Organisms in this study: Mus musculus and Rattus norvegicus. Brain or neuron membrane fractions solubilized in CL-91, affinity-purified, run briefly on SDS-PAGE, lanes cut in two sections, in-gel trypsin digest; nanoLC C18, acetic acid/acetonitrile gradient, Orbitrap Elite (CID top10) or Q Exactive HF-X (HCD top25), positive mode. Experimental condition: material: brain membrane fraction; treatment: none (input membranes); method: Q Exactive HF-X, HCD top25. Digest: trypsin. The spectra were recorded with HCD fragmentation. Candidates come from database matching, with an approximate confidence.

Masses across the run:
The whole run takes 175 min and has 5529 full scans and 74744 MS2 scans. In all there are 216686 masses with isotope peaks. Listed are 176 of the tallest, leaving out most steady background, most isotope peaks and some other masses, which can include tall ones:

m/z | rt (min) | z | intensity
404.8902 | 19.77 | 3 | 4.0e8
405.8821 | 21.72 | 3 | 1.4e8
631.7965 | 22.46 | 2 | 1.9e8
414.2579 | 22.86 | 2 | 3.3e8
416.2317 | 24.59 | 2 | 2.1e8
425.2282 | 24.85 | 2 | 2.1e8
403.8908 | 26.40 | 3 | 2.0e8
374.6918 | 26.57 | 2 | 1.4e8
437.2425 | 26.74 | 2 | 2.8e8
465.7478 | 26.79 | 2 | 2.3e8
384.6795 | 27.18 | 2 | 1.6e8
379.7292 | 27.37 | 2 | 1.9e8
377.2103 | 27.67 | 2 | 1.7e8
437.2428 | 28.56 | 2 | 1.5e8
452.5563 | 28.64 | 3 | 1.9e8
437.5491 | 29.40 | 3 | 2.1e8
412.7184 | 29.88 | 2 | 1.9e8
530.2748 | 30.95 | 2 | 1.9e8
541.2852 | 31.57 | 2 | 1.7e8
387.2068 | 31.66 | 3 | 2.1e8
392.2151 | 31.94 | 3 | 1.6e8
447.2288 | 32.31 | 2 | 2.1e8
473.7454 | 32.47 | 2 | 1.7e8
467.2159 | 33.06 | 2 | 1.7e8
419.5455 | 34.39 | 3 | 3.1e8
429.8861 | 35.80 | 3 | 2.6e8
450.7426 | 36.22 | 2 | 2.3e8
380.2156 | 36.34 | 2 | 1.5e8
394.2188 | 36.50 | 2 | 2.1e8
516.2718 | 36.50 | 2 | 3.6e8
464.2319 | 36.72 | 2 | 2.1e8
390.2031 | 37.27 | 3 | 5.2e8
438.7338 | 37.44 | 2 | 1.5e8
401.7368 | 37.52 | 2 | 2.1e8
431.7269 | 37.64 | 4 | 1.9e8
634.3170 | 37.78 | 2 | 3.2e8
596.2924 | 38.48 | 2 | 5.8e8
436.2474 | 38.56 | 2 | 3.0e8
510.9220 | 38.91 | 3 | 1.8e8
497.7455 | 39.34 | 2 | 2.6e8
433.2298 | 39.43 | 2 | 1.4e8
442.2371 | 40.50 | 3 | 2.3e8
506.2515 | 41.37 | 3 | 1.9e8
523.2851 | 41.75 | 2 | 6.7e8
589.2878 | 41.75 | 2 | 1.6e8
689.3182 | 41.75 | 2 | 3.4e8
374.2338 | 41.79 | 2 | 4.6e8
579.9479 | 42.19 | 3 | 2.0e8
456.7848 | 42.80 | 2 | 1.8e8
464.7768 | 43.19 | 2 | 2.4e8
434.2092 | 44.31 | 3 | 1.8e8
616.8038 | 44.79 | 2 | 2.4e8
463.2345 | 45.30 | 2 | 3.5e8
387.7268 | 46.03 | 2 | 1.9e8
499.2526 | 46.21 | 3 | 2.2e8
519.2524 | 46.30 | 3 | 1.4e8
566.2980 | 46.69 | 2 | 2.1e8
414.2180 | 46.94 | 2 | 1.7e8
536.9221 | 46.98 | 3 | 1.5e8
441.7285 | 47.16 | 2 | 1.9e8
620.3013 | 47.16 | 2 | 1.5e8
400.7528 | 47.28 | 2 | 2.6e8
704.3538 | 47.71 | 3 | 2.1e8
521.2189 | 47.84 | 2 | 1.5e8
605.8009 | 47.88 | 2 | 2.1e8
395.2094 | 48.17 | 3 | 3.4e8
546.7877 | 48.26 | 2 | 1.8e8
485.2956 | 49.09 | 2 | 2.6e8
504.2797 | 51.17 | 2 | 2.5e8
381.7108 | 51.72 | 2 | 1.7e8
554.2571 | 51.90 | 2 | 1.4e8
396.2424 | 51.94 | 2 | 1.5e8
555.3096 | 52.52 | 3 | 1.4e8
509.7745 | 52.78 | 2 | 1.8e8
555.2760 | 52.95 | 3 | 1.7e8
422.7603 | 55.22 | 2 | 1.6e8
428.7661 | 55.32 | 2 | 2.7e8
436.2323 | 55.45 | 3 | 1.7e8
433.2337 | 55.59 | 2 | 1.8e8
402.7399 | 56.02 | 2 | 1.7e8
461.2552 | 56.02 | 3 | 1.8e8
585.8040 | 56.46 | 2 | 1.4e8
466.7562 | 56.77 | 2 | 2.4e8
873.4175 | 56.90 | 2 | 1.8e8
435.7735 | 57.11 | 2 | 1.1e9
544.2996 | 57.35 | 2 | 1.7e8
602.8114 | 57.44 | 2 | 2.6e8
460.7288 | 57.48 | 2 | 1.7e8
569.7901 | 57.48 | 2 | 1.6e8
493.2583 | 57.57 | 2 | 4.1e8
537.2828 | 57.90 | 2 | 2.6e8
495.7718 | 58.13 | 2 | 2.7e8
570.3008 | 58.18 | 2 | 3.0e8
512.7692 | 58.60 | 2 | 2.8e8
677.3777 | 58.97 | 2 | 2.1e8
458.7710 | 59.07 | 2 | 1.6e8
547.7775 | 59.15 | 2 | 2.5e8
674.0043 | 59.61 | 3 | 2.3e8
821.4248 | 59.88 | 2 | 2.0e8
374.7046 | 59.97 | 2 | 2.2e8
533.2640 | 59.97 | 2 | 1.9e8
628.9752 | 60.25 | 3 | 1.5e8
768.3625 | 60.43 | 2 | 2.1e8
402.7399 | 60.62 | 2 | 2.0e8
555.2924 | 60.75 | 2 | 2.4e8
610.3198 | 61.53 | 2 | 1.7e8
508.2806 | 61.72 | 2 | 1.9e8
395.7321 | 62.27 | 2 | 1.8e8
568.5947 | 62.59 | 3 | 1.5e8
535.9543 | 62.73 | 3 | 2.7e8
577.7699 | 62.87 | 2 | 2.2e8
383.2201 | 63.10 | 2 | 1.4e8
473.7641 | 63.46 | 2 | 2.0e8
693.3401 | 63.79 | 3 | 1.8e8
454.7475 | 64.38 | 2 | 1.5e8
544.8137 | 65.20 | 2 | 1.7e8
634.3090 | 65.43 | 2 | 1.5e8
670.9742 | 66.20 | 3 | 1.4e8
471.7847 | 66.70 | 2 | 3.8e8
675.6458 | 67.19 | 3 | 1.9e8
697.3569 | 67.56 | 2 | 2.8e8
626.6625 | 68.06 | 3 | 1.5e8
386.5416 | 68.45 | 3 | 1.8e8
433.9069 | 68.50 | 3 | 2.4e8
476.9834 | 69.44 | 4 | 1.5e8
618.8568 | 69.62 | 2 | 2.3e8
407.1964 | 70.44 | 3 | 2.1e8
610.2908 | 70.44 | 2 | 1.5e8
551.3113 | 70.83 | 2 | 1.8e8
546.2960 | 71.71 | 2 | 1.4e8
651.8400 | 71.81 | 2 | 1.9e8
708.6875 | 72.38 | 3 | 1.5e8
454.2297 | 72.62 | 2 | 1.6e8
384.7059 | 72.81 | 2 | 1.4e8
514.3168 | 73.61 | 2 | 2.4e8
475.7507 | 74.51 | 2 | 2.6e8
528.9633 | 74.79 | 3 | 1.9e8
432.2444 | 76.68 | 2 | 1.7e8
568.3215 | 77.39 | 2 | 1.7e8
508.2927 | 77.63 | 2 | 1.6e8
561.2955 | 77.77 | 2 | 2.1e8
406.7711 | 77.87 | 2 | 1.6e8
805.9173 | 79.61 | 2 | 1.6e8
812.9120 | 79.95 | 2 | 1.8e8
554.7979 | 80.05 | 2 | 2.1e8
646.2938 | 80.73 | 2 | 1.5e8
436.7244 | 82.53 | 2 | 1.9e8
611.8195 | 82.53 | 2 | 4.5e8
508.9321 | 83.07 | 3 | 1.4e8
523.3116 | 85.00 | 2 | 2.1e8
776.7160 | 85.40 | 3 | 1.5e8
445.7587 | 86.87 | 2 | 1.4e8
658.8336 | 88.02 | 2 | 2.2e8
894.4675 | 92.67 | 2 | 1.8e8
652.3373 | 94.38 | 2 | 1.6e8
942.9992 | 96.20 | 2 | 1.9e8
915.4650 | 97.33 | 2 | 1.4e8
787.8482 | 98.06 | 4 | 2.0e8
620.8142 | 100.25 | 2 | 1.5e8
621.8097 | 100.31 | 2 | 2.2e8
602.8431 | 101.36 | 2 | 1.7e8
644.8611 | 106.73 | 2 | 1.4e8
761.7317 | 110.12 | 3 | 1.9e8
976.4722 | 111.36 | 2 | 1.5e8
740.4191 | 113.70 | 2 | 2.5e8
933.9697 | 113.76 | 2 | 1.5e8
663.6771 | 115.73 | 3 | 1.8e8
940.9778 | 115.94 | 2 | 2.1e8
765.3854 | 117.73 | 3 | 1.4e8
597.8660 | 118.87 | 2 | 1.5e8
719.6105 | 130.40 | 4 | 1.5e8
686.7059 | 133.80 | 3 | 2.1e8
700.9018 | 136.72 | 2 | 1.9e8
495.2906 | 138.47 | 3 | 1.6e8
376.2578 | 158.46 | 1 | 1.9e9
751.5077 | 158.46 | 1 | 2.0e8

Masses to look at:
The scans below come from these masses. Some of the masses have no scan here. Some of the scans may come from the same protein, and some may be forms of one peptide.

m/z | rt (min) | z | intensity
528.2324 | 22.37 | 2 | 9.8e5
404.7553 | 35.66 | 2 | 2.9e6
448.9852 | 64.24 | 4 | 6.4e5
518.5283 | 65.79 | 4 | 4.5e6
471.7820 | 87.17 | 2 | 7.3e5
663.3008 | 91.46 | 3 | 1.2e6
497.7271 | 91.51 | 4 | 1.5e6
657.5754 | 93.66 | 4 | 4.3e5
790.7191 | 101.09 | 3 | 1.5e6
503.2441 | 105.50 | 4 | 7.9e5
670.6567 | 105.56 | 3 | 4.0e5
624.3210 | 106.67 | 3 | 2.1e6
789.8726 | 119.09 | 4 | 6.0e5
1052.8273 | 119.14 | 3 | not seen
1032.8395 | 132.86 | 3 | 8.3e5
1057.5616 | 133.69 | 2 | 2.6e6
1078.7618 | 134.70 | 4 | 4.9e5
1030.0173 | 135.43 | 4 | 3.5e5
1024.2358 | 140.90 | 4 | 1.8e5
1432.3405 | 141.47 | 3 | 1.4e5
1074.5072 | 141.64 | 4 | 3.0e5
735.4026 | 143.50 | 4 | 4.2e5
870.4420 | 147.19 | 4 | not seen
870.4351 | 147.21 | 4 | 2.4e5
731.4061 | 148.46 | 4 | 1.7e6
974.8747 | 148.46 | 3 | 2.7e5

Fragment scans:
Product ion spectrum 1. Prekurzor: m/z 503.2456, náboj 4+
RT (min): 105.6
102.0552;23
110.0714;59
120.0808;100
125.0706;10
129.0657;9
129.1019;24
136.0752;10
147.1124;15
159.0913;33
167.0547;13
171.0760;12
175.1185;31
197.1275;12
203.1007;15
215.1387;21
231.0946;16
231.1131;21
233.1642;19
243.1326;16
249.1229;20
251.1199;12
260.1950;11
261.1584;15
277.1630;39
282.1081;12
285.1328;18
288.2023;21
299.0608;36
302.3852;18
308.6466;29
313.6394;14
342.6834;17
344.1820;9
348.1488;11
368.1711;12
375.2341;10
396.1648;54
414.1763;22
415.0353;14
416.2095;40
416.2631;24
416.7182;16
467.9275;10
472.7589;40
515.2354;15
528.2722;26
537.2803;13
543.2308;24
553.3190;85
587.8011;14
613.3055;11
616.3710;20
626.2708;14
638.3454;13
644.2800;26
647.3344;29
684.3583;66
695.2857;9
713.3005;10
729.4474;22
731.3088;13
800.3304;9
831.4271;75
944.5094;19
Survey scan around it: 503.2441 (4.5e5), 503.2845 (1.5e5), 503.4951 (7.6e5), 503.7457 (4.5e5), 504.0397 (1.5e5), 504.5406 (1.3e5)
Best candidate: EFHFTSSTEIFMHQLR
Assignment confidence: 0.99
From: DmX-like protein 2 (Dmxl2, Q8BPN8)
Peak annotations:
102.0552	a1
110.0714	immonium H
120.0808	immonium F
175.1185	y1
203.1007	TE-CO internal
215.1387	EI-CO internal
231.0946	TE internal
233.1642	IF-CO internal
243.1326	EI internal
249.1229	a2
261.1584	IF internal
277.1630	y4^2+
285.1328	FH internal
288.2023	y2
342.6834	y5^2+
344.1820	TEI internal
396.1648	b3-H2O
414.1763	b3
416.2631	y3
472.7589	y7^2+
528.2722	y8-H2O^2+
537.2803	y8^2+
543.2308	b4-H2O
553.3190	y4
587.8011	y9^2+
644.2800	b5-H2O
684.3583	y5
731.3088	b6-H2O
831.4271	y6
944.5094	y7

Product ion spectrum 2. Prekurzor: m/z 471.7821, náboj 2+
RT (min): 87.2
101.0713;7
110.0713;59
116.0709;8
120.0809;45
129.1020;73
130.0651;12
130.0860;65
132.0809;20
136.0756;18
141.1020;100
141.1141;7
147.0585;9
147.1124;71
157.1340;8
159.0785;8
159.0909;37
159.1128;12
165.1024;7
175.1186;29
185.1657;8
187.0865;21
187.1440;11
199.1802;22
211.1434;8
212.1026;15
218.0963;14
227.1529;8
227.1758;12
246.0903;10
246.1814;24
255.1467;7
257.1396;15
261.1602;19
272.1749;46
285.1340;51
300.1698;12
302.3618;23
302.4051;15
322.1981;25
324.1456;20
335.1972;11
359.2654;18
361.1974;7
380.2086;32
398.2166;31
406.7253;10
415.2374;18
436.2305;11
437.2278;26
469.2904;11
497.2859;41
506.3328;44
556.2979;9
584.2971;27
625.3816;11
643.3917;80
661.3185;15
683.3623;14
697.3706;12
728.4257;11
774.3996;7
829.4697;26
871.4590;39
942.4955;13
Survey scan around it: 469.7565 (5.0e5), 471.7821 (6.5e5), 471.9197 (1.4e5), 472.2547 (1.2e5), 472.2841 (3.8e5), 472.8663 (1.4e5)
Best candidate: LWHFLVK
Assignment confidence: 0.99
From: DmX-like protein 2 (Dmxl2, Q8BPN8)
Peak annotations:
110.0713	immonium H
120.0809	immonium F
129.1020	y1-H2O
130.0860	y1-NH3
147.1124	y1
159.0909	immonium W
246.1814	y2
257.1396	HF-CO internal
261.1602	FL internal
272.1749	a2
285.1340	HF internal
300.1698	b2
322.1981	y5^2+
324.1456	WH internal
359.2654	y3
398.2166	HFL internal
406.7253	y6-NH3^2+
415.2374	y6^2+
437.2278	b3
497.2859	HFLV internal
506.3328	y4
556.2979	a4
584.2971	b4
643.3917	y5
829.4697	y6

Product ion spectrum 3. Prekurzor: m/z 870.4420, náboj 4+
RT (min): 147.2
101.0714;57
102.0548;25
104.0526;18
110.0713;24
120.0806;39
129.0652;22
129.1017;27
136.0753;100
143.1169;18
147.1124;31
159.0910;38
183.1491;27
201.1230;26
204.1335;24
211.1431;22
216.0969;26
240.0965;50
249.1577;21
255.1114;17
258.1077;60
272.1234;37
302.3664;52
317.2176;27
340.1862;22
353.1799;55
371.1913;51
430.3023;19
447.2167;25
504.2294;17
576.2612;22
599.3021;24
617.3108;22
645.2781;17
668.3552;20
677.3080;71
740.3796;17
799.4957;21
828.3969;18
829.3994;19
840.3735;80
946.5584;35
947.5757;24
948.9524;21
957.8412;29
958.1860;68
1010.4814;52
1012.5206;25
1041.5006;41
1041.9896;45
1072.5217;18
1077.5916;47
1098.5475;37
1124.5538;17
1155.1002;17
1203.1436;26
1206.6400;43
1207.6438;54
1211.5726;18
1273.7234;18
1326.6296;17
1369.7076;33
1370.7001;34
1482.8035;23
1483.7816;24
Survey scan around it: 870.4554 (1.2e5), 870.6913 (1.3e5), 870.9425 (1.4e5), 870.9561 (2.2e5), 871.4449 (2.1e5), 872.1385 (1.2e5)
Best candidate: TSTVDLPIESQLLWQLDREMLGLYTENEGK
Assignment confidence: 0.90
From: Heat shock 70 kDa protein 4 (Hspa4, Q571M2)
Peak annotations:
101.0714	immonium Q
102.0548	immonium E
104.0526	immonium M
129.1017	y1-H2O
136.0753	immonium Y
147.1124	y1
159.0910	immonium W
204.1335	y2
272.1234	b3-H2O
340.1862	PIE internal
371.1913	b4-H2O
447.2167	y4
504.2294	b5
576.2612	y5
599.3021	b6-H2O
617.3108	b6
668.3552	PIESQL internal
677.3080	y6
840.3735	y7
1010.4814	y9
1041.5006	y17^2+
1041.9896	y17^2+ isotope

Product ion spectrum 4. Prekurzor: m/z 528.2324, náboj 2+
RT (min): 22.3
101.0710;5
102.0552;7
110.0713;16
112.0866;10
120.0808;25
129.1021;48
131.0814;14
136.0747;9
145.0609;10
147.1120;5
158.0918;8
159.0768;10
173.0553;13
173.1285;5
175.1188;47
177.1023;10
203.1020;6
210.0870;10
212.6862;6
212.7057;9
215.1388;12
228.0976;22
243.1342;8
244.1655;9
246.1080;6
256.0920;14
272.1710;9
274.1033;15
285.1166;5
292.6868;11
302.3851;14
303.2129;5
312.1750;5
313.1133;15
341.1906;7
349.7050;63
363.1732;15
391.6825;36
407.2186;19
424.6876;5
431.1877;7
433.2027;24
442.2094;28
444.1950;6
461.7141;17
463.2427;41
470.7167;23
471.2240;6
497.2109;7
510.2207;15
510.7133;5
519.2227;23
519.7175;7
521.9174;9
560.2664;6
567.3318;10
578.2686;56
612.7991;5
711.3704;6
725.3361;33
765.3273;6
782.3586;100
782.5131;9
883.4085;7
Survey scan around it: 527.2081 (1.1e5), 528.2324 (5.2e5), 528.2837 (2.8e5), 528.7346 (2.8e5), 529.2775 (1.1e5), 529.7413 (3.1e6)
Best candidate: DGTGFDC[+57.0215]KR
Assignment confidence: 0.99
From: DmX-like protein 2 (Dmxl2, Q8BPN8)
Peak annotations:
112.0866	immonium R-NH3
120.0808	immonium F
131.0814	GT-CO internal
145.0609	a2
158.0918	y1-NH3
159.0768	GT internal
173.0553	b2
175.1188	y1
246.1080	a3
256.0920	b3-H2O
274.1033	b3
303.2129	y2
313.1133	b4-H2O
363.1732	y5^2+
391.6825	y6^2+
433.2027	y7-H2O^2+
442.2094	y7^2+
461.7141	y8-H2O^2+
463.2427	y3
470.7167	y8^2+
471.2240	y8^2+ isotope
519.2227	prec-H2O^2+
519.7175	prec-NH3^2+
560.2664	y4-H2O
578.2686	y4
725.3361	y5
765.3273	y6-NH3
782.3586	y6
883.4085	y7

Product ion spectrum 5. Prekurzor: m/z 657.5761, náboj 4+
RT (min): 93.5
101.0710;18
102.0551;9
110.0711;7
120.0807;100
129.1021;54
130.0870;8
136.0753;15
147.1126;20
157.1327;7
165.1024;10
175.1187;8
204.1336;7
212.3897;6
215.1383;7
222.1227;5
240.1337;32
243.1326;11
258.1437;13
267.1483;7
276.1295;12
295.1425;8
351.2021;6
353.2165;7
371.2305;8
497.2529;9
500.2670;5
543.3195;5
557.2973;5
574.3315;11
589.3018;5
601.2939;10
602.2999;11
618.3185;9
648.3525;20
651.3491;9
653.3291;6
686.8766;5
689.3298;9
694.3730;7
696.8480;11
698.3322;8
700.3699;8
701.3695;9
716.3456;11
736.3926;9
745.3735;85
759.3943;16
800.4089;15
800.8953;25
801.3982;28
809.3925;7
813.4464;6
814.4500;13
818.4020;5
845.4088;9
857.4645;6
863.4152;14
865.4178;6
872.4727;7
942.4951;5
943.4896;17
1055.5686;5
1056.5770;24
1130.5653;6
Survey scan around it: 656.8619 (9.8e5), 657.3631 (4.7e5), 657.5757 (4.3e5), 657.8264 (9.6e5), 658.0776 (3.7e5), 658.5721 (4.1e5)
Best candidate: EKESEIFFQPSQGYRPPPFSEK
Assignment confidence: 0.90
From: DmX-like protein 2 (Dmxl2, Q8BPN8)
Peak annotations:
101.0710	immonium Q
102.0551	a1
120.0807	immonium F
129.1021	y1-H2O
130.0870	y1-NH3
136.0753	immonium Y
147.1126	y1
215.1383	EI-CO internal
240.1337	b2-H2O
243.1326	EI internal
258.1437	b2
267.1483	FF-CO internal
276.1295	FQ internal
295.1425	FF internal
497.2529	y13^3+
589.3018	y10^2+
653.3291	y11^2+
689.3298	PSQGYR internal
696.8480	y12^2+
698.3322	b6-H2O
716.3456	b6
745.3735	y13^2+
800.4089	y14-H2O^2+
800.8953	y14-NH3^2+
801.3982	y14-NH3^2+ isotope
809.3925	y14^2+
845.4088	b7-H2O
863.4152	b7

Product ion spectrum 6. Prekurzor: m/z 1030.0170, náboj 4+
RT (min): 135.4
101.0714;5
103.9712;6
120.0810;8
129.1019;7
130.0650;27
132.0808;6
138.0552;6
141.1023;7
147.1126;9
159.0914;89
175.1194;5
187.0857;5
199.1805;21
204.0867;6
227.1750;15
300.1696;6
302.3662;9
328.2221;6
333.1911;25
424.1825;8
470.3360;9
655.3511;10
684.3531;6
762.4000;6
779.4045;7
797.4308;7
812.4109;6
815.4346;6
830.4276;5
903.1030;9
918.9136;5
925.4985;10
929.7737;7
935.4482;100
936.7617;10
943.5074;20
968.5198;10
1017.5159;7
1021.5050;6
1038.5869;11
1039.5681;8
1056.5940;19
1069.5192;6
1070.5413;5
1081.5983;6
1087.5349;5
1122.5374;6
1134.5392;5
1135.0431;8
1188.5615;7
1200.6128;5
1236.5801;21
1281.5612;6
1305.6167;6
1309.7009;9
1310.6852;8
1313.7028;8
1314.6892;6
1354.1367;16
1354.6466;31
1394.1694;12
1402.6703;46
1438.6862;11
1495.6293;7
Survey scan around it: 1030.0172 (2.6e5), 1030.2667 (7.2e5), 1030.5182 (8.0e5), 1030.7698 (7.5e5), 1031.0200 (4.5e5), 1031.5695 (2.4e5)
Best candidate: LLTATDSIQLWAPPGGDILEEEEDVDNRAPPVLNDWK
Assignment confidence: 0.90
From: DmX-like protein 2 (Dmxl2, Q8BPN8)
Peak annotations:
101.0714	immonium Q
129.1019	y1-H2O
147.1126	y1
159.0914	immonium W
199.1805	a2
227.1750	b2
300.1696	LW internal
328.2221	b3
333.1911	y2
424.1825	PPGGD internal
655.3511	y11^2+
684.3531	b7-H2O
762.4000	y13^2+
797.4308	b8-H2O
903.1030	y24^3+
925.4985	b9-H2O
935.4482	y25^3+
943.5074	b9
968.5198	y8
1038.5869	b10-H2O
1056.5940	b10
1134.5392	y19^2+
1135.0431	y19^2+ isotope
1305.6167	y23^2+
1309.7009	y11
1310.6852	y11 isotope
1313.7028	b12
1314.6892	b12 isotope
1354.1367	y24^2+
1354.6466	y24^2+ isotope
1402.6703	y25^2+

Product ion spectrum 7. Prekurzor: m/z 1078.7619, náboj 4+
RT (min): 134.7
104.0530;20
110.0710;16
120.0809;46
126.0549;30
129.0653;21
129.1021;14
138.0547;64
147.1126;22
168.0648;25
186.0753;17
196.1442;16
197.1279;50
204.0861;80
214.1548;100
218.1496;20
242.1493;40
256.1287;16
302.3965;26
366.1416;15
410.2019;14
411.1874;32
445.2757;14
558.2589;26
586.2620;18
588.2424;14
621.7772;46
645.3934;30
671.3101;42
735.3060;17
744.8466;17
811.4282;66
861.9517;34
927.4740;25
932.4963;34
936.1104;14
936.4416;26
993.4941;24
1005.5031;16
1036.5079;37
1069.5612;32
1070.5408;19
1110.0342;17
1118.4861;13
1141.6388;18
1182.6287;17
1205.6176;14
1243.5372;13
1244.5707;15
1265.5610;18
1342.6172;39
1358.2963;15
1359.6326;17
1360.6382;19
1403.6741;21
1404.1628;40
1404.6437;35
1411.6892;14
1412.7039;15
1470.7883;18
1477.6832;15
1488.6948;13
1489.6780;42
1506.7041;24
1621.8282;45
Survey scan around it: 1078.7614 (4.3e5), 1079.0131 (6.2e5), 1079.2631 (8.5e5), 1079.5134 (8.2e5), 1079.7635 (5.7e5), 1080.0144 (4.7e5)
Best candidate: QIADFMASTSHAVFPASSMNFSMMTPINDLHTADSLNLAK
Assignment confidence: 0.90
From: Beta-adducin (Add2, Q9QYB8)
Peak annotations:
104.0530	immonium M
110.0710	immonium H
120.0809	immonium F
129.1021	y1-H2O
147.1126	y1
214.1548	a2
218.1496	y2
242.1493	b2
256.1287	PAS internal
366.1416	FSM internal
410.2019	b4-H2O
411.1874	b4-NH3
445.2757	y4
558.2589	b5-NH3
586.2620	b11-H2O^2+
588.2424	PASSMN internal
621.7772	b12-H2O^2+
645.3934	y6
671.3101	b13-H2O^2+
744.8466	b14-H2O^2+
811.4282	y15^2+
861.9517	y16^2+
927.4740	y17^2+
932.4963	y9
936.1104	y26^3+
936.4416	y26^3+ isotope
1036.5079	y19^2+
1069.5612	y10
1110.0342	y20^2+
1243.5372	b12-NH3
1342.6172	b13-NH3
1359.6326	b13
1360.6382	b13 isotope
1488.6948	b14-H2O
1489.6780	b14-NH3
1506.7041	b14

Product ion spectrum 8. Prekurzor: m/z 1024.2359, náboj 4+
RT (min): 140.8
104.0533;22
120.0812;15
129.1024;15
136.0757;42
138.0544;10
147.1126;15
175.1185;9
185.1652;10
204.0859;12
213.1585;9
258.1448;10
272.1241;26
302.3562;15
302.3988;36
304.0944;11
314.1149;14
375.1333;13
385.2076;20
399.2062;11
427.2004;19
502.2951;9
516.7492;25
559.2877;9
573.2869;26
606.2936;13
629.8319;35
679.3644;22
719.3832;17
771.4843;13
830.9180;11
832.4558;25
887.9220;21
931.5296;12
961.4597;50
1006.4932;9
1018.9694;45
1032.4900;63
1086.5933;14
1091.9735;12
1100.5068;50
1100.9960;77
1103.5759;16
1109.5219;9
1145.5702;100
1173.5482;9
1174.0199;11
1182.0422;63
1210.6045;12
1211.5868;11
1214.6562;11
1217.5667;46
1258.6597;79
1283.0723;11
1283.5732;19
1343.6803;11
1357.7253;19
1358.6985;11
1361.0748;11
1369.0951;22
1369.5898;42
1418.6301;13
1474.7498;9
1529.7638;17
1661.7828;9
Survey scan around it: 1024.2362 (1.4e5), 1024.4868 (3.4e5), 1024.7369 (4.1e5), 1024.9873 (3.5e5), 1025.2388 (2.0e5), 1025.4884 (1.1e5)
Best candidate: C[+39.9949]GLLPVSHNALLVGDMAYYDFNGEMEQEADRINLQK
Assignment confidence: 0.70
From: Beta-adducin (Add2, Q9QYB8), if the peptide is right
Peak annotations:
104.0533	immonium M
120.0812	immonium F
129.1024	y1-H2O
136.0757	immonium Y
147.1126	y1
185.1652	LV-CO internal
213.1585	LV internal
258.1448	y2-NH3
272.1241	VGD internal
304.0944	GDM internal
314.1149	b3
375.1333	GDMA internal
385.2076	LVGD internal
399.2062	a4
427.2004	b4
502.2951	y4
516.7492	b10^2+
573.2869	b11^2+
606.2936	PVSHNA internal
629.8319	b12^2+
679.3644	b13^2+
771.4843	y6
830.9180	b16^2+
887.9220	y15^2+
961.4597	b9
1018.9694	y17^2+
1032.4900	b10
1086.5933	y9
1091.9735	y18-NH3^2+
1100.5068	y18^2+
1100.9960	y18^2+ isotope
1145.5702	b11
1182.0422	y19^2+
1214.6562	y10
1217.5667	b22^2+
1258.6597	b12
1283.0723	y21^2+
1283.5732	y21^2+ isotope
1343.6803	y11
1357.7253	b13
1369.0951	y23^2+
1369.5898	y23^2+ isotope
1418.6301	y24^2+
1474.7498	y12
1529.7638	b15

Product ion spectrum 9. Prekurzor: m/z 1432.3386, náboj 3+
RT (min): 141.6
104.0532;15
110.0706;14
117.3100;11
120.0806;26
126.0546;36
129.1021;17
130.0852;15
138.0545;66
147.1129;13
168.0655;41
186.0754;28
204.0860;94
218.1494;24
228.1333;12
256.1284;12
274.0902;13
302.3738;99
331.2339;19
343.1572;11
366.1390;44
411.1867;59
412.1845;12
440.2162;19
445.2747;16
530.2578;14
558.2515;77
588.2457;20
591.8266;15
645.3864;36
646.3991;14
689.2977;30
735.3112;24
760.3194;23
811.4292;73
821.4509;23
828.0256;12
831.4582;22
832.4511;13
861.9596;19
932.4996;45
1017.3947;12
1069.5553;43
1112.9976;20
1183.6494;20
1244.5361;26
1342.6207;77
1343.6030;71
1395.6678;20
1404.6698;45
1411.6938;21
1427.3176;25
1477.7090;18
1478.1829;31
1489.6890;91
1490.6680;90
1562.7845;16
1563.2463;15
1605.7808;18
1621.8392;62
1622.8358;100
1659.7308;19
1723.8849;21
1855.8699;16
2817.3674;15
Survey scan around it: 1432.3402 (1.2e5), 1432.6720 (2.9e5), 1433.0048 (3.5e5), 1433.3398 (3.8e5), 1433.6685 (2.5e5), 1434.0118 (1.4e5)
Compared with scan 7, the neutral mass is about 17.02 Da lighter. The peaks in common include scan 7's y1, y2, y4, y6, y9, y10, y15^2+ and y16^2+. Shifted by that mass: that scan's b13 to 1342.6207, b14 to 1489.6890.
Best candidate: [-17.0265]-QIADFMASTSHAVFPASSMNFSMMTPINDLHTADSLNLAK
Assignment confidence: 0.90
From: Beta-adducin (Add2, Q9QYB8)
Peak annotations:
104.0532	immonium M
110.0706	immonium H
120.0806	immonium F
129.1021	y1-H2O
130.0852	y1-NH3
147.1129	y1
218.1494	y2
228.1333	IN internal
256.1284	PAS internal
331.2339	y3
343.1572	IND internal
411.1867	b4
412.1845	b4 isotope
440.2162	PIND internal
445.2747	y4
530.2578	a5
558.2515	b5
588.2457	PASSMN internal
591.8266	y11^2+
645.3864	y6
646.3991	y6 isotope
689.2977	b6
760.3194	b7
811.4292	y15^2+
831.4582	y8
832.4511	y8 isotope
861.9596	y16^2+
932.4996	y9
1069.5553	y10
1342.6207	b13
1343.6030	b13 isotope
1411.6938	y13
1489.6890	b14
1490.6680	b28-H2O^2+
1621.8392	y15
1622.8358	y15 isotope

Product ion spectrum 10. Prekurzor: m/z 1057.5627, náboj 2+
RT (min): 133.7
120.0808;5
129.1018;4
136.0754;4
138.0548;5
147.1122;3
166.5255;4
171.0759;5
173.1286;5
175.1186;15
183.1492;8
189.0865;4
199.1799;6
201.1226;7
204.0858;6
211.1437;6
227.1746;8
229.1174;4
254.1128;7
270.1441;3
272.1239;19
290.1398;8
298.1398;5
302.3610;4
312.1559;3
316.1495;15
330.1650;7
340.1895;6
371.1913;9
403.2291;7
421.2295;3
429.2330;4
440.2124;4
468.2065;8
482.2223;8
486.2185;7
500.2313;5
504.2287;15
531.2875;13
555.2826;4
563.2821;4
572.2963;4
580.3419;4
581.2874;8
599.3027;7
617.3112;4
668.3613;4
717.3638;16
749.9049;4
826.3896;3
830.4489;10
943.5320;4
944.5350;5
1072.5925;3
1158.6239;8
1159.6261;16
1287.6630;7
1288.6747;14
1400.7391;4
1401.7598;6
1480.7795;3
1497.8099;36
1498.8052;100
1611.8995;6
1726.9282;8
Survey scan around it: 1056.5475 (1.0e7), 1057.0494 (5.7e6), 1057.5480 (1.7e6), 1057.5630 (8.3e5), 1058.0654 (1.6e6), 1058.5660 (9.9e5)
Best candidate: TSTVDLPIESQLLWQLDR
Assignment confidence: 0.98
From: Heat shock 70 kDa protein 4 (Hspa4, Q571M2)
Peak annotations:
171.0759	b2-H2O
175.1186	y1
189.0865	b2
272.1239	b3-H2O
298.1398	TVD-H2O internal
312.1559	IES-H2O internal
316.1495	TVD internal
330.1650	IES internal
340.1895	PIE internal
371.1913	b4-H2O
403.2291	y3
429.2330	TVDL internal
486.2185	b5-H2O
504.2287	b5
531.2875	y4
555.2826	PIESQ internal
599.3027	b6-H2O
617.3112	b6
668.3613	PIESQL internal
717.3638	y5
830.4489	y6
943.5320	y7
944.5350	y7 isotope
1158.6239	y9
1287.6630	y10
1400.7391	y11
1401.7598	y11 isotope
1480.7795	y12-NH3
1497.8099	y12

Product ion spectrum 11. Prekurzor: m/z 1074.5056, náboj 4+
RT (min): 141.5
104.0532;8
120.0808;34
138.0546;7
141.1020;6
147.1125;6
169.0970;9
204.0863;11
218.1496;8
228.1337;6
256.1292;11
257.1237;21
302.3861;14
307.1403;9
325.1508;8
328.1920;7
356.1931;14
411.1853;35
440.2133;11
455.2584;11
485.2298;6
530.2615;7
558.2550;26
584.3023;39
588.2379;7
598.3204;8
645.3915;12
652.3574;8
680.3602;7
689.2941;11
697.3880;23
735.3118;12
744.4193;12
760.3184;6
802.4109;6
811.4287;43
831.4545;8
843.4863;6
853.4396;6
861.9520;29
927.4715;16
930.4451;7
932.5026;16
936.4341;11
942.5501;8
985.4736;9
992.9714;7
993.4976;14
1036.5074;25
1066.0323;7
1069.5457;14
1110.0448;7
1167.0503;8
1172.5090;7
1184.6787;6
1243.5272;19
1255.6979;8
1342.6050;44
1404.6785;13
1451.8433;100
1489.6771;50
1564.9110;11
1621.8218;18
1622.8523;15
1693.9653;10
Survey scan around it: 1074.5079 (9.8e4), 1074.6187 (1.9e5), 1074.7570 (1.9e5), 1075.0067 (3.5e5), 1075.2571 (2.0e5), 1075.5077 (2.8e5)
The same neutral mass as scan 9, in a different charge state and at about the same time. Shared peaks include scan 9's b14, y1, y2, y6, y8, y9, y15^2+ and y16^2+.
Best candidate: [-17.0265]-QIADFMASTSHAVFPASSMNFSMMTPINDLHTADSLNLAK
Assignment confidence: 0.99
From: Beta-adducin (Add2, Q9QYB8)
Peak annotations:
104.0532	immonium M
120.0808	immonium F
141.1020	PA-CO internal
147.1125	y1
169.0970	PA internal
218.1496	y2
228.1337	IN internal
256.1292	PAS internal
411.1853	b4
440.2133	PIND internal
530.2615	a5
558.2550	b5
588.2379	PASSMN internal
645.3915	y6
689.2941	b6
811.4287	y15^2+
831.4545	y8
853.4396	y16-NH3^2+
861.9520	y16^2+
927.4715	y17^2+
932.5026	y9
1036.5074	y19^2+
1110.0448	y20^2+
1167.0503	y21^2+
1172.5090	b11
1243.5272	b12
1342.6050	b13
1489.6771	b14

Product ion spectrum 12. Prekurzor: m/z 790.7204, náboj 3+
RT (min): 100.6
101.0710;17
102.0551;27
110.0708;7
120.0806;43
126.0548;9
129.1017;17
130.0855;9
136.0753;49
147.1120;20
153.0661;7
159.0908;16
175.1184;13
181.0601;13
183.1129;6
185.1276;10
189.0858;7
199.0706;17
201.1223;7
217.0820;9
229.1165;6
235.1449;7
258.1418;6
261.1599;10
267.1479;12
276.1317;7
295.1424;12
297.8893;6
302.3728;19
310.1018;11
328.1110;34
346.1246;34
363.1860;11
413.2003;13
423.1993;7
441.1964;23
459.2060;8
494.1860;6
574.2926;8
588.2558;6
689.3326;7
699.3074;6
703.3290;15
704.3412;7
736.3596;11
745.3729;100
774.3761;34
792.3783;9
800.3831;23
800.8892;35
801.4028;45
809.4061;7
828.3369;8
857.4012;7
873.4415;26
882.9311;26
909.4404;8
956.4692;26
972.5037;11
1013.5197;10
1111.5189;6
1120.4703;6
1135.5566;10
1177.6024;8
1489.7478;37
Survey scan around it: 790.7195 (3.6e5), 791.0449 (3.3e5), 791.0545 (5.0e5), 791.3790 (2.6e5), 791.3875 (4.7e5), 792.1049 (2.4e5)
Compared with scan 5, this peptide measures about 257.14 Da lighter. Recurring here: scan 5's y1, y13^2+ and y14^2+. Moved by the same mass: scan 5's b6 to 459.2060 (b4 here).
Best candidate: ESEIFFQPSQGYRPPPFSEK
Assignment confidence: 0.99
From: DmX-like protein 2 (Dmxl2, Q8BPN8)
Peak annotations:
101.0710	immonium Q
102.0551	a1
120.0806	immonium F
129.1017	y1-H2O
130.0855	y1-NH3
136.0753	immonium Y
147.1120	y1
189.0858	a2
199.0706	b2-H2O
217.0820	b2
258.1418	y2-H2O
261.1599	IF internal
276.1317	FQ internal
295.1424	y5-H2O^2+
328.1110	b3-H2O
346.1246	b3
363.1860	y3
423.1993	FFQ internal
441.1964	b4-H2O
459.2060	b4
588.2558	b5-H2O
689.3326	PSQGYR internal
704.3412	y6
736.3596	y13-H2O^2+
745.3729	y13^2+
800.3831	y14-H2O^2+
800.8892	y14-NH3^2+
801.4028	y7
809.4061	y14^2+
882.9311	y15^2+
956.4692	y16^2+
1177.6024	y10
1489.7478	y13

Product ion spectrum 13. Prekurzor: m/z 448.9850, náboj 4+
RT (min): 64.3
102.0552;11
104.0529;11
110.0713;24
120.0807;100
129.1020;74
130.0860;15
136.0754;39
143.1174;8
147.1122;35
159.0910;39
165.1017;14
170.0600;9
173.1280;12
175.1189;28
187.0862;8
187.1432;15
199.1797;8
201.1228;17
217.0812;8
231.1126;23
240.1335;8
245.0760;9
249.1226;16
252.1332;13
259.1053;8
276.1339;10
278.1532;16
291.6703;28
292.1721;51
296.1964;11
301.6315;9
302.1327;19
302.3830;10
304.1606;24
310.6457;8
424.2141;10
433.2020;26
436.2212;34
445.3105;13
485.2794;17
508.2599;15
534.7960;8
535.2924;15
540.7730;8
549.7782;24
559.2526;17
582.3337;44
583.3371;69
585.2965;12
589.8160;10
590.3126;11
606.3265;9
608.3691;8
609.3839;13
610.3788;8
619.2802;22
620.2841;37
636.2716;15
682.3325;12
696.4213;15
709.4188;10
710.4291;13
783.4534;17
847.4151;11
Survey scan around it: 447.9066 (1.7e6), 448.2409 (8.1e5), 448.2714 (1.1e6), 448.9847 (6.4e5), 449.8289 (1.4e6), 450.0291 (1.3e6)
Best candidate: C[+71.0371]AIHLHTPATAAVSAMK
Assignment confidence: 0.35
From: Beta-adducin (Add2, Q9QYB8), if the peptide is right
Peak annotations:
104.0529	immonium M
110.0713	immonium H
129.1020	y1-H2O
130.0860	y1-NH3
147.1122	y1
278.1532	y2
424.2141	b7^2+
436.2212	y4
508.2599	b9^2+
535.2924	y5
549.7782	b10-H2O^2+
585.2965	b11-H2O^2+
606.3265	y6
847.4151	b7

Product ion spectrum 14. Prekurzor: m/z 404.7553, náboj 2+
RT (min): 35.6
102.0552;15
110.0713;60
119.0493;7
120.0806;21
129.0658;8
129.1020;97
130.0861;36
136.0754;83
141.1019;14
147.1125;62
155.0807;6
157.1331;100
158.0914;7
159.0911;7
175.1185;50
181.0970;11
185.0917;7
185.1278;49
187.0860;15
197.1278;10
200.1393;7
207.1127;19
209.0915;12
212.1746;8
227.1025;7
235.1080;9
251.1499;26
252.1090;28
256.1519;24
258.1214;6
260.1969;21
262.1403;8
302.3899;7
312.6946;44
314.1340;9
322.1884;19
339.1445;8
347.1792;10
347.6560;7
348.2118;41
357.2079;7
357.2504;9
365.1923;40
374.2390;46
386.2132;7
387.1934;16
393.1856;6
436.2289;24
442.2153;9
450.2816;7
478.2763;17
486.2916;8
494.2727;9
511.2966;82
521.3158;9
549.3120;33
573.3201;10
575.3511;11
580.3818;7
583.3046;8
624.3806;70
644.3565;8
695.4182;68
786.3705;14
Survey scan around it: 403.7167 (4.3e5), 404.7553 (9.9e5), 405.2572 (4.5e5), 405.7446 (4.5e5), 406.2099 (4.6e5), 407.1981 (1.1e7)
Best candidate: LALHNIK
Assignment confidence: 0.95
From: DmX-like protein 2 (Dmxl2, Q8BPN8)
Peak annotations:
110.0713	immonium H
129.1020	y1-H2O
130.0861	y1-NH3
147.1125	y1
157.1331	a2
185.1278	b2
251.1499	LH internal
252.1090	HN internal
256.1519	y4^2+
260.1969	y2
312.6946	y5^2+
322.1884	ALH internal
348.2118	y6^2+
357.2079	y3-NH3
365.1923	LHN internal
374.2390	y3
436.2289	ALHN internal
478.2763	LHNI internal
494.2727	y4-NH3
511.2966	y4
521.3158	a5
549.3120	b5
624.3806	y5
695.4182	y6

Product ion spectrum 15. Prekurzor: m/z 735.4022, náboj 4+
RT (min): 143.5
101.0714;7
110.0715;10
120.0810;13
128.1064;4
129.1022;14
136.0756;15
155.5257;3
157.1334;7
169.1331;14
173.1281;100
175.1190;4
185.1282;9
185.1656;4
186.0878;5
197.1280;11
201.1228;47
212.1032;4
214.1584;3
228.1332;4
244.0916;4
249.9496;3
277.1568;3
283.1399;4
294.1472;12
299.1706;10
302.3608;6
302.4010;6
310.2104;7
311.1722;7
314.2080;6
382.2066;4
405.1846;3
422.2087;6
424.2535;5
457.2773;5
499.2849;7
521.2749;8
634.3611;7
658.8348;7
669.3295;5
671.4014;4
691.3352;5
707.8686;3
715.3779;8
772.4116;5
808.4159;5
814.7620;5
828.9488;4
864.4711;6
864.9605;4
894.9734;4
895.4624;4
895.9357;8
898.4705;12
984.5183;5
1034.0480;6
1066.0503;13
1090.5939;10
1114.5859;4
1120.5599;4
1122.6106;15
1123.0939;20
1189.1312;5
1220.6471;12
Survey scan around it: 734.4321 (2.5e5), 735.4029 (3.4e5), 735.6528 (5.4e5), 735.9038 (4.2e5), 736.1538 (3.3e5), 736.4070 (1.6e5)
Best candidate: TVIANPVLYLNNHIHDILYTIVQM[+15.9949]K
Assignment confidence: 0.90
From: DmX-like protein 2 (Dmxl2, Q8BPN8)
Peak annotations:
101.0714	immonium Q
110.0715	immonium H
129.1022	y1-H2O
136.0756	immonium Y
157.1334	IA-CO internal
169.1331	PV-CO internal
173.1281	a2
185.1282	IA internal
186.0878	AN internal
197.1280	PV internal
201.1228	b2
212.1032	NP internal
228.1332	LN internal
277.1568	LY internal
283.1399	ANP internal
294.1472	y2
299.1706	IAN internal
310.2104	PVL internal
311.1722	NPV internal
314.2080	b3
382.2066	ANPV internal
405.1846	y3-NH3
422.2087	y3
424.2535	NPVL internal
457.2773	y4-CH4SO
499.2849	b5
521.2749	y4
634.3611	y5
671.4014	y6-CH4SO
898.4705	y7
984.5183	y16^2+
1034.0480	y17-CH4SO^2+
1066.0503	y17^2+
1090.5939	y18-CH4SO^2+
1122.6106	y18^2+
1123.0939	y18^2+ isotope
1220.6471	y20^2+

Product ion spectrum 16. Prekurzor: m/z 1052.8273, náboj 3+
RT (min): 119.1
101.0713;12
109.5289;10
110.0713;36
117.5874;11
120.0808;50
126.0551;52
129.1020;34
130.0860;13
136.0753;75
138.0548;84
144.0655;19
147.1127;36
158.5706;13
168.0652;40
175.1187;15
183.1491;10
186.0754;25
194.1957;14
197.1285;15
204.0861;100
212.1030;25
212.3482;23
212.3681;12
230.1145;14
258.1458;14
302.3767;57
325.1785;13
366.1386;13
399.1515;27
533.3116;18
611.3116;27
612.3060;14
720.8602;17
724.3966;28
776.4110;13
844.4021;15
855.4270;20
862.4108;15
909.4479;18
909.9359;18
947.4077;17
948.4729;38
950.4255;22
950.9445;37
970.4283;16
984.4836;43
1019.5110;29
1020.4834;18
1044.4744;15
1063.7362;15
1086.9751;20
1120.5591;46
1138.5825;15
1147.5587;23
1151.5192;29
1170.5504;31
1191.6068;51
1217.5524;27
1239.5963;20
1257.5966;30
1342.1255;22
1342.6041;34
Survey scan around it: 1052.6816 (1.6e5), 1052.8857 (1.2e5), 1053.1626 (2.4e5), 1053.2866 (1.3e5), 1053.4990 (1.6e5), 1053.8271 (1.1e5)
Best candidate: TSVSVHLMEWSPDGEYFATAGKDDC[+57.0215]LLK
Assignment confidence: 0.99
From: DmX-like protein 2 (Dmxl2, Q8BPN8)
Peak annotations:
110.0713	immonium H
120.0808	immonium F
129.1020	y1-H2O
130.0860	y1-NH3
136.0753	immonium Y
147.1127	y1
212.1030	TAG-H2O internal
230.1145	TAG internal
399.1515	PDGE internal
533.3116	y4
611.3116	b6
612.3060	b6 isotope
724.3966	b7
844.4021	y15^2+
855.4270	b8
948.4729	y8
950.4255	y17^2+
984.4836	b9
1019.5110	y9
1086.9751	y19^2+
1120.5591	y10
1151.5192	y20^2+
1170.5504	b10
1191.6068	y11
1239.5963	b11-H2O
1257.5966	b11
1342.1255	y23^2+

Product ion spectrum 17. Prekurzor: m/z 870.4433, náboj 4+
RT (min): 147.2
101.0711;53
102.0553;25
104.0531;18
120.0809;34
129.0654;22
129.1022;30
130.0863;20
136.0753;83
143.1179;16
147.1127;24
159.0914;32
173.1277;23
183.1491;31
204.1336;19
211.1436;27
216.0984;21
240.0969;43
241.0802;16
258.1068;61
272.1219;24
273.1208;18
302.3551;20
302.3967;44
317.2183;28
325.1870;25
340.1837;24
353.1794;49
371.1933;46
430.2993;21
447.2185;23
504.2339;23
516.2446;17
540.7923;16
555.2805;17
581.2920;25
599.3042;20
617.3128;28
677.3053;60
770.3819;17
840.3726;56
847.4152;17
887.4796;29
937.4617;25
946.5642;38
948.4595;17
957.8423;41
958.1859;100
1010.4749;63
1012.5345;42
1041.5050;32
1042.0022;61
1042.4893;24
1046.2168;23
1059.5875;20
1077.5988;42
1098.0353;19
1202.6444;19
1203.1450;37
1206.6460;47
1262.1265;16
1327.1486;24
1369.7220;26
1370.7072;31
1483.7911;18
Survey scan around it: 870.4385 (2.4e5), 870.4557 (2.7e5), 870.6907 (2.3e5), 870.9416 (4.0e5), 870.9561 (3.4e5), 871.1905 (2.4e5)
The same precursor as scan 3 and at about the same time. Shared peaks include that scan's b6, y1, y2, y4, y6, y7, y9 and y17^2+.
Best candidate: TSTVDLPIESQLLWQLDREMLGLYTENEGK
Assignment confidence: 0.90
From: Heat shock 70 kDa protein 4 (Hspa4, Q571M2)
Peak annotations:
101.0711	immonium Q
102.0553	immonium E
104.0531	immonium M
129.1022	y1-H2O
130.0863	y1-NH3
136.0753	immonium Y
147.1127	y1
159.0914	immonium W
204.1336	y2
272.1219	b3-H2O
340.1837	PIE internal
371.1933	b4-H2O
447.2185	y4
504.2339	b5
555.2805	PIESQ internal
599.3042	b6-H2O
617.3128	b6
677.3053	y6
770.3819	y13^2+
840.3726	y7
948.4595	y16^2+
1010.4749	y9
1041.5050	y17^2+
1042.0022	y17^2+ isotope
1042.4893	y17^2+ 2nd isotope
1098.0353	y18^2+
1262.1265	y21^2+

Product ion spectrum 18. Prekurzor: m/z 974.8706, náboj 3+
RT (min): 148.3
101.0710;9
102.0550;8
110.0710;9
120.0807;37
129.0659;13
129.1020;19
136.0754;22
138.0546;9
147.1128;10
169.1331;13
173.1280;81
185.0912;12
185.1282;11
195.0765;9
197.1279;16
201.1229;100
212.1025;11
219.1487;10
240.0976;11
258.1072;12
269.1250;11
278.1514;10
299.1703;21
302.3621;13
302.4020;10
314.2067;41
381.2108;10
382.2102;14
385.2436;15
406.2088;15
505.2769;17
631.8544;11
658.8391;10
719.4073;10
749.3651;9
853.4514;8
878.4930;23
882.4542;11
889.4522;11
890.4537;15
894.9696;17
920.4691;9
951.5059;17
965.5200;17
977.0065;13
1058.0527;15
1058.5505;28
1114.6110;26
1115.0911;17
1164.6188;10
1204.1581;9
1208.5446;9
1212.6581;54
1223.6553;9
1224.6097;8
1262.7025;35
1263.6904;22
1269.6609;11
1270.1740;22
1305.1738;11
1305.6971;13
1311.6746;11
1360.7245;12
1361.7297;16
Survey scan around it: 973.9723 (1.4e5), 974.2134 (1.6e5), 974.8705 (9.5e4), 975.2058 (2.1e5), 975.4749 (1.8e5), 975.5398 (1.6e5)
Compared with scan 15, this peptide measures about 15.99 Da lighter. Shared peaks include scan 15's b2 and b3. Moved by the same mass, divided by the ion's charge: scan 15's y2 to 278.1514, y3 to 406.2088, y4 to 505.2769, y17^2+ to 1058.0527, y18^2+ to 1114.6110.
Best candidate: TVIANPVLYLNNHIHDILYTIVQMK
Assignment confidence: 0.99
From: DmX-like protein 2 (Dmxl2, Q8BPN8)
Peak annotations:
101.0710	immonium Q
110.0710	immonium H
129.1020	y1-H2O
136.0754	immonium Y
147.1128	y1
169.1331	PV-CO internal
173.1280	a2
185.1282	IA internal
197.1279	PV internal
201.1229	b2
212.1025	NP internal
278.1514	y2
299.1703	IAN internal
314.2067	b3
382.2102	ANPV internal
385.2436	b4
406.2088	y3
505.2769	y4
719.4073	y6
882.4542	y7
1058.0527	y17^2+
1058.5505	y17^2+ isotope
1114.6110	y18^2+
1204.1581	y20-NH3^2+
1212.6581	y20^2+
1223.6553	y10
1269.6609	y21^2+
1270.1740	y21^2+ isotope
1305.1738	y22^2+
1305.6971	y22^2+ isotope
1360.7245	y11
1361.7297	y23^2+

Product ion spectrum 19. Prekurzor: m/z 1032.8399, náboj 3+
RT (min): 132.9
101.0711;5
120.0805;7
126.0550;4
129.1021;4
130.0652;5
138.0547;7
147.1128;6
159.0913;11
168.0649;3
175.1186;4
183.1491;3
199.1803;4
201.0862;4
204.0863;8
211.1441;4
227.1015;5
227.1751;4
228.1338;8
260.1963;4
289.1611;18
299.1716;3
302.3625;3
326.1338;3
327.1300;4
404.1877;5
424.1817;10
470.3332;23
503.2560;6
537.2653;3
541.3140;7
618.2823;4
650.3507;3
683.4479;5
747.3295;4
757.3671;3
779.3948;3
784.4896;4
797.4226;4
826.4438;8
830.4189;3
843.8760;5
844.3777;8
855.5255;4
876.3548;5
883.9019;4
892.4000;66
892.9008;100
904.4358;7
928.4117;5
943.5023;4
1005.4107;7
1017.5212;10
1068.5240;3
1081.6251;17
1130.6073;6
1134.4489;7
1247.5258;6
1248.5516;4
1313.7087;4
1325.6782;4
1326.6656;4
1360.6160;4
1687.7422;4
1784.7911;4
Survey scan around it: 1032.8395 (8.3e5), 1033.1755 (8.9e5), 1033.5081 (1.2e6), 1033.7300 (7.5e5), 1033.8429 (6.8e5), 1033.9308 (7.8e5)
Compared with scan 6, this peptide measures about 1020.54 Da lighter. Recurring here: scan 6's b2, b9 and b12. Moved by the same mass, divided by the ion's charge: scan 6's y11 to 289.1611 (y2 here), y24^2+ to 843.8760 (y15^2+ here), y25^2+ to 892.4000 (y16^2+ here).
Best candidate: LLTATDSIQLWAPPGGDILEEEEDVDNR
Assignment confidence: 0.99
From: DmX-like protein 2 (Dmxl2, Q8BPN8)
Peak annotations:
101.0711	immonium Q
159.0913	immonium W
175.1186	y1
199.1803	a2
227.1751	b2
289.1611	y2
327.1300	PGGD internal
404.1877	y3
424.1817	PPGGD internal
503.2560	y4
537.2653	PPGGDI internal
541.3140	IQLW internal
618.2823	y5
747.3295	y6
843.8760	y15^2+
844.3777	y15^2+ isotope
892.4000	y16^2+
892.9008	y16^2+ isotope
943.5023	b9
1005.4107	y8
1134.4489	y9
1247.5258	y10
1313.7087	b12
1360.6160	y11

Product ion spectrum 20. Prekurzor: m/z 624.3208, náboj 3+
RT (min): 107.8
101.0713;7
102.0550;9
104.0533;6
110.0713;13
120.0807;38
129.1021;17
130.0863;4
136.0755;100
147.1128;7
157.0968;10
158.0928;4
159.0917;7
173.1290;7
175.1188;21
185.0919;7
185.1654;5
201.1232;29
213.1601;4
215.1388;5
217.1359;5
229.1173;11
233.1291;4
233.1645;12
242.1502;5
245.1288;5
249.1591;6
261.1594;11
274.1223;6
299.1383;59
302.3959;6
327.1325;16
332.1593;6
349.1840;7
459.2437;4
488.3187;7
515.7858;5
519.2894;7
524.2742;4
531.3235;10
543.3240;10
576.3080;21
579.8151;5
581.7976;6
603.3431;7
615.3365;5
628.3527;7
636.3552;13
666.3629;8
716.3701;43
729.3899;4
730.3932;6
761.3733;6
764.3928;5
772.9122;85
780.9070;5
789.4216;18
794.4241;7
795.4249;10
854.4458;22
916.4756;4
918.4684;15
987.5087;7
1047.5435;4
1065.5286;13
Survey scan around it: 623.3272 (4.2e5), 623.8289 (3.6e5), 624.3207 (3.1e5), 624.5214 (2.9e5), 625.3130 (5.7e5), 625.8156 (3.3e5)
Best candidate: no confident match

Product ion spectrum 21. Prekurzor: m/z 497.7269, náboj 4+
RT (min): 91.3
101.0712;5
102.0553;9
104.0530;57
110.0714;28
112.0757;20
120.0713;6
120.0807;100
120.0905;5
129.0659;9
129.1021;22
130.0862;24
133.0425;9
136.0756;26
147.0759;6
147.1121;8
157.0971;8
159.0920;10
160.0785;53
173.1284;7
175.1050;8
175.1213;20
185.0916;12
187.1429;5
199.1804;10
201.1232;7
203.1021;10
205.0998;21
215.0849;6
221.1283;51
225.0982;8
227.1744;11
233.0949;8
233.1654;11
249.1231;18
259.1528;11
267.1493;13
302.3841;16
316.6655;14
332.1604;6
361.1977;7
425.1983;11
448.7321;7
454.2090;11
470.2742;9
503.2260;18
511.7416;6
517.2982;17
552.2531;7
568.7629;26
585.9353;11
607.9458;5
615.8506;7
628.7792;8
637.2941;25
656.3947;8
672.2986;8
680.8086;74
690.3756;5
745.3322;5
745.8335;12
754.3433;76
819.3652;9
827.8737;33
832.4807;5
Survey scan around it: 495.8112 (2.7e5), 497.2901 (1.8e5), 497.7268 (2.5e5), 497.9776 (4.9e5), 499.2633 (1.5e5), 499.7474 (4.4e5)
Best candidate: MTTFFSHNFNEDRWR
Assignment confidence: 0.99
From: DmX-like protein 2 (Dmxl2, Q8BPN8)
Peak annotations:
102.0553	immonium E
104.0530	immonium M
110.0714	immonium H
120.0807	immonium F
159.0920	immonium W
175.1050	TT-CO internal
175.1213	y1
185.0916	TT-H2O internal
203.1021	TT internal
205.0998	a2
215.0849	b2-H2O
221.1283	TF-CO internal
225.0982	SH internal
233.0949	b2
249.1231	TF internal
259.1528	y3^2+
316.6655	y4^2+
361.1977	y2
425.1983	y9^3+
454.2090	y10^3+
503.2260	y11^3+
511.7416	y7^2+
517.2982	y3
552.2531	y12^3+
568.7629	y8^2+
585.9353	y13^3+
628.7792	y9-NH3^2+
637.2941	y9^2+
672.2986	y10-NH3^2+
680.8086	y10^2+
745.3322	y11-H2O^2+
745.8335	y11-NH3^2+
754.3433	y11^2+
819.3652	y12-NH3^2+
827.8737	y12^2+

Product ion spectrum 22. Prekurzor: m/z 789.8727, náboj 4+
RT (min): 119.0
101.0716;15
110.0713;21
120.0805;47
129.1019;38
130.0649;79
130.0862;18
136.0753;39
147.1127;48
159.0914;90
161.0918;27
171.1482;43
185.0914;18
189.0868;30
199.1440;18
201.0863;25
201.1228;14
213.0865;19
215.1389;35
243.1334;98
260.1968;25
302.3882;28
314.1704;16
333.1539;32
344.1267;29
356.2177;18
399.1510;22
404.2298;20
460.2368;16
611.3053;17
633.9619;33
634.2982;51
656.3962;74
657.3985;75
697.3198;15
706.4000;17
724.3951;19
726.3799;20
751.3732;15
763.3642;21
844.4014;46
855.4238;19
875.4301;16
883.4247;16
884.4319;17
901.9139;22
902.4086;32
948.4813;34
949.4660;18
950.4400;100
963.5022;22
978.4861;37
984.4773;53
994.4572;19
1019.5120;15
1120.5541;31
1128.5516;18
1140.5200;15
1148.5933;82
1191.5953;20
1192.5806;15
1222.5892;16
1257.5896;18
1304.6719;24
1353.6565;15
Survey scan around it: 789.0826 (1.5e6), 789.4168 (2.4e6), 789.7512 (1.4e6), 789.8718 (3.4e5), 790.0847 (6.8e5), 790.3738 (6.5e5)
The same neutral mass as scan 16, in a different charge state and at about the same time. Shared peaks include scan 16's b11, y1, y8, y9, y10, y11, y15^2+ and y17^2+.
Best candidate: TSVSVHLMEWSPDGEYFATAGKDDC[+57.0215]LLK
Assignment confidence: 0.99
From: DmX-like protein 2 (Dmxl2, Q8BPN8)
Peak annotations:
110.0713	immonium H
120.0805	immonium F
129.1019	y1-H2O
130.0862	y1-NH3
136.0753	immonium Y
147.1127	y1
159.0914	immonium W
161.0918	a2
185.0914	SP internal
189.0868	b2
213.0865	PD internal
260.1968	y2
399.1510	PDGE internal
611.3053	b6
633.9619	y17^3+
634.2982	y17^3+ isotope
724.3951	b7
751.3732	y13^2+
763.3642	y6
844.4014	y15^2+
855.4238	b8
901.9139	y16^2+
902.4086	y16^2+ isotope
948.4813	y8
950.4400	y17^2+
984.4773	b9
1019.5120	y9
1120.5541	y10
1191.5953	y11
1192.5806	y11 isotope
1257.5896	b11

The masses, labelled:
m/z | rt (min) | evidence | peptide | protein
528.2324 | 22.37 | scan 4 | DGTGFDC[+57.0215]KR | Dmxl2
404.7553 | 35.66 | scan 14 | LALHNIK | Dmxl2
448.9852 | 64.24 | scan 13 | C[+71.0371]AIHLHTPATAAVSAMK (only a guess) | Add2, if the peptide is right
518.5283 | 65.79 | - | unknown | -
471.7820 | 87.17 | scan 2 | LWHFLVK | Dmxl2
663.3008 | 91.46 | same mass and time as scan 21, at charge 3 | MTTFFSHNFNEDRWR | Dmxl2
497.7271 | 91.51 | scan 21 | MTTFFSHNFNEDRWR | Dmxl2
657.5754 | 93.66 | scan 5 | EKESEIFFQPSQGYRPPPFSEK | Dmxl2
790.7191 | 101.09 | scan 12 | ESEIFFQPSQGYRPPPFSEK | Dmxl2
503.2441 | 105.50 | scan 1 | EFHFTSSTEIFMHQLR | Dmxl2
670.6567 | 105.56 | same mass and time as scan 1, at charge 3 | EFHFTSSTEIFMHQLR | Dmxl2
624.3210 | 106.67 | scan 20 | unknown | -
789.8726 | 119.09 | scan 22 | TSVSVHLMEWSPDGEYFATAGKDDC[+57.0215]LLK | Dmxl2
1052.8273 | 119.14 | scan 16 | TSVSVHLMEWSPDGEYFATAGKDDC[+57.0215]LLK | Dmxl2
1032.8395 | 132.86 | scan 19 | LLTATDSIQLWAPPGGDILEEEEDVDNR | Dmxl2
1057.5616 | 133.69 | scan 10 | TSTVDLPIESQLLWQLDR | Hspa4
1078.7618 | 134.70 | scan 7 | QIADFMASTSHAVFPASSMNFSMMTPINDLHTADSLNLAK | Add2
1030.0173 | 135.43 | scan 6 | LLTATDSIQLWAPPGGDILEEEEDVDNRAPPVLNDWK | Dmxl2
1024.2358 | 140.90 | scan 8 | C[+39.9949]GLLPVSHNALLVGDMAYYDFNGEMEQEADRINLQK (uncertain) | Add2, if the peptide is right
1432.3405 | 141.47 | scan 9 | [-17.0265]-QIADFMASTSHAVFPASSMNFSMMTPINDLHTADSLNLAK | Add2
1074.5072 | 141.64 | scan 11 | [-17.0265]-QIADFMASTSHAVFPASSMNFSMMTPINDLHTADSLNLAK | Add2
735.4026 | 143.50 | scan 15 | TVIANPVLYLNNHIHDILYTIVQM[+15.9949]K | Dmxl2
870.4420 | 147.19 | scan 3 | TSTVDLPIESQLLWQLDREMLGLYTENEGK | Hspa4
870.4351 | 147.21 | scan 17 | TSTVDLPIESQLLWQLDREMLGLYTENEGK | Hspa4
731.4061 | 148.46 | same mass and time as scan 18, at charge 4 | TVIANPVLYLNNHIHDILYTIVQMK | Dmxl2
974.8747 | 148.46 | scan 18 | TVIANPVLYLNNHIHDILYTIVQMK | Dmxl2

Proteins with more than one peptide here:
- Scans 1, 2, 4, 5, 6, 12, 14, 15, 16, 18, 19, 21 and 22: 11 peptides of DmX-like protein 2 (Dmxl2, Q8BPN8). These scans cover residues 125-161, 168-195, 397-412, 871-892, 1690-1704, 1781-1789, 2212-2236, 2513-2519 and 2610-2616 of its 3032 residues.
- Scans 3, 10 and 17: 2 peptides of Heat shock 70 kDa protein 4 (Hspa4, Q571M2). These scans cover residues 664-693 of its 930 residues.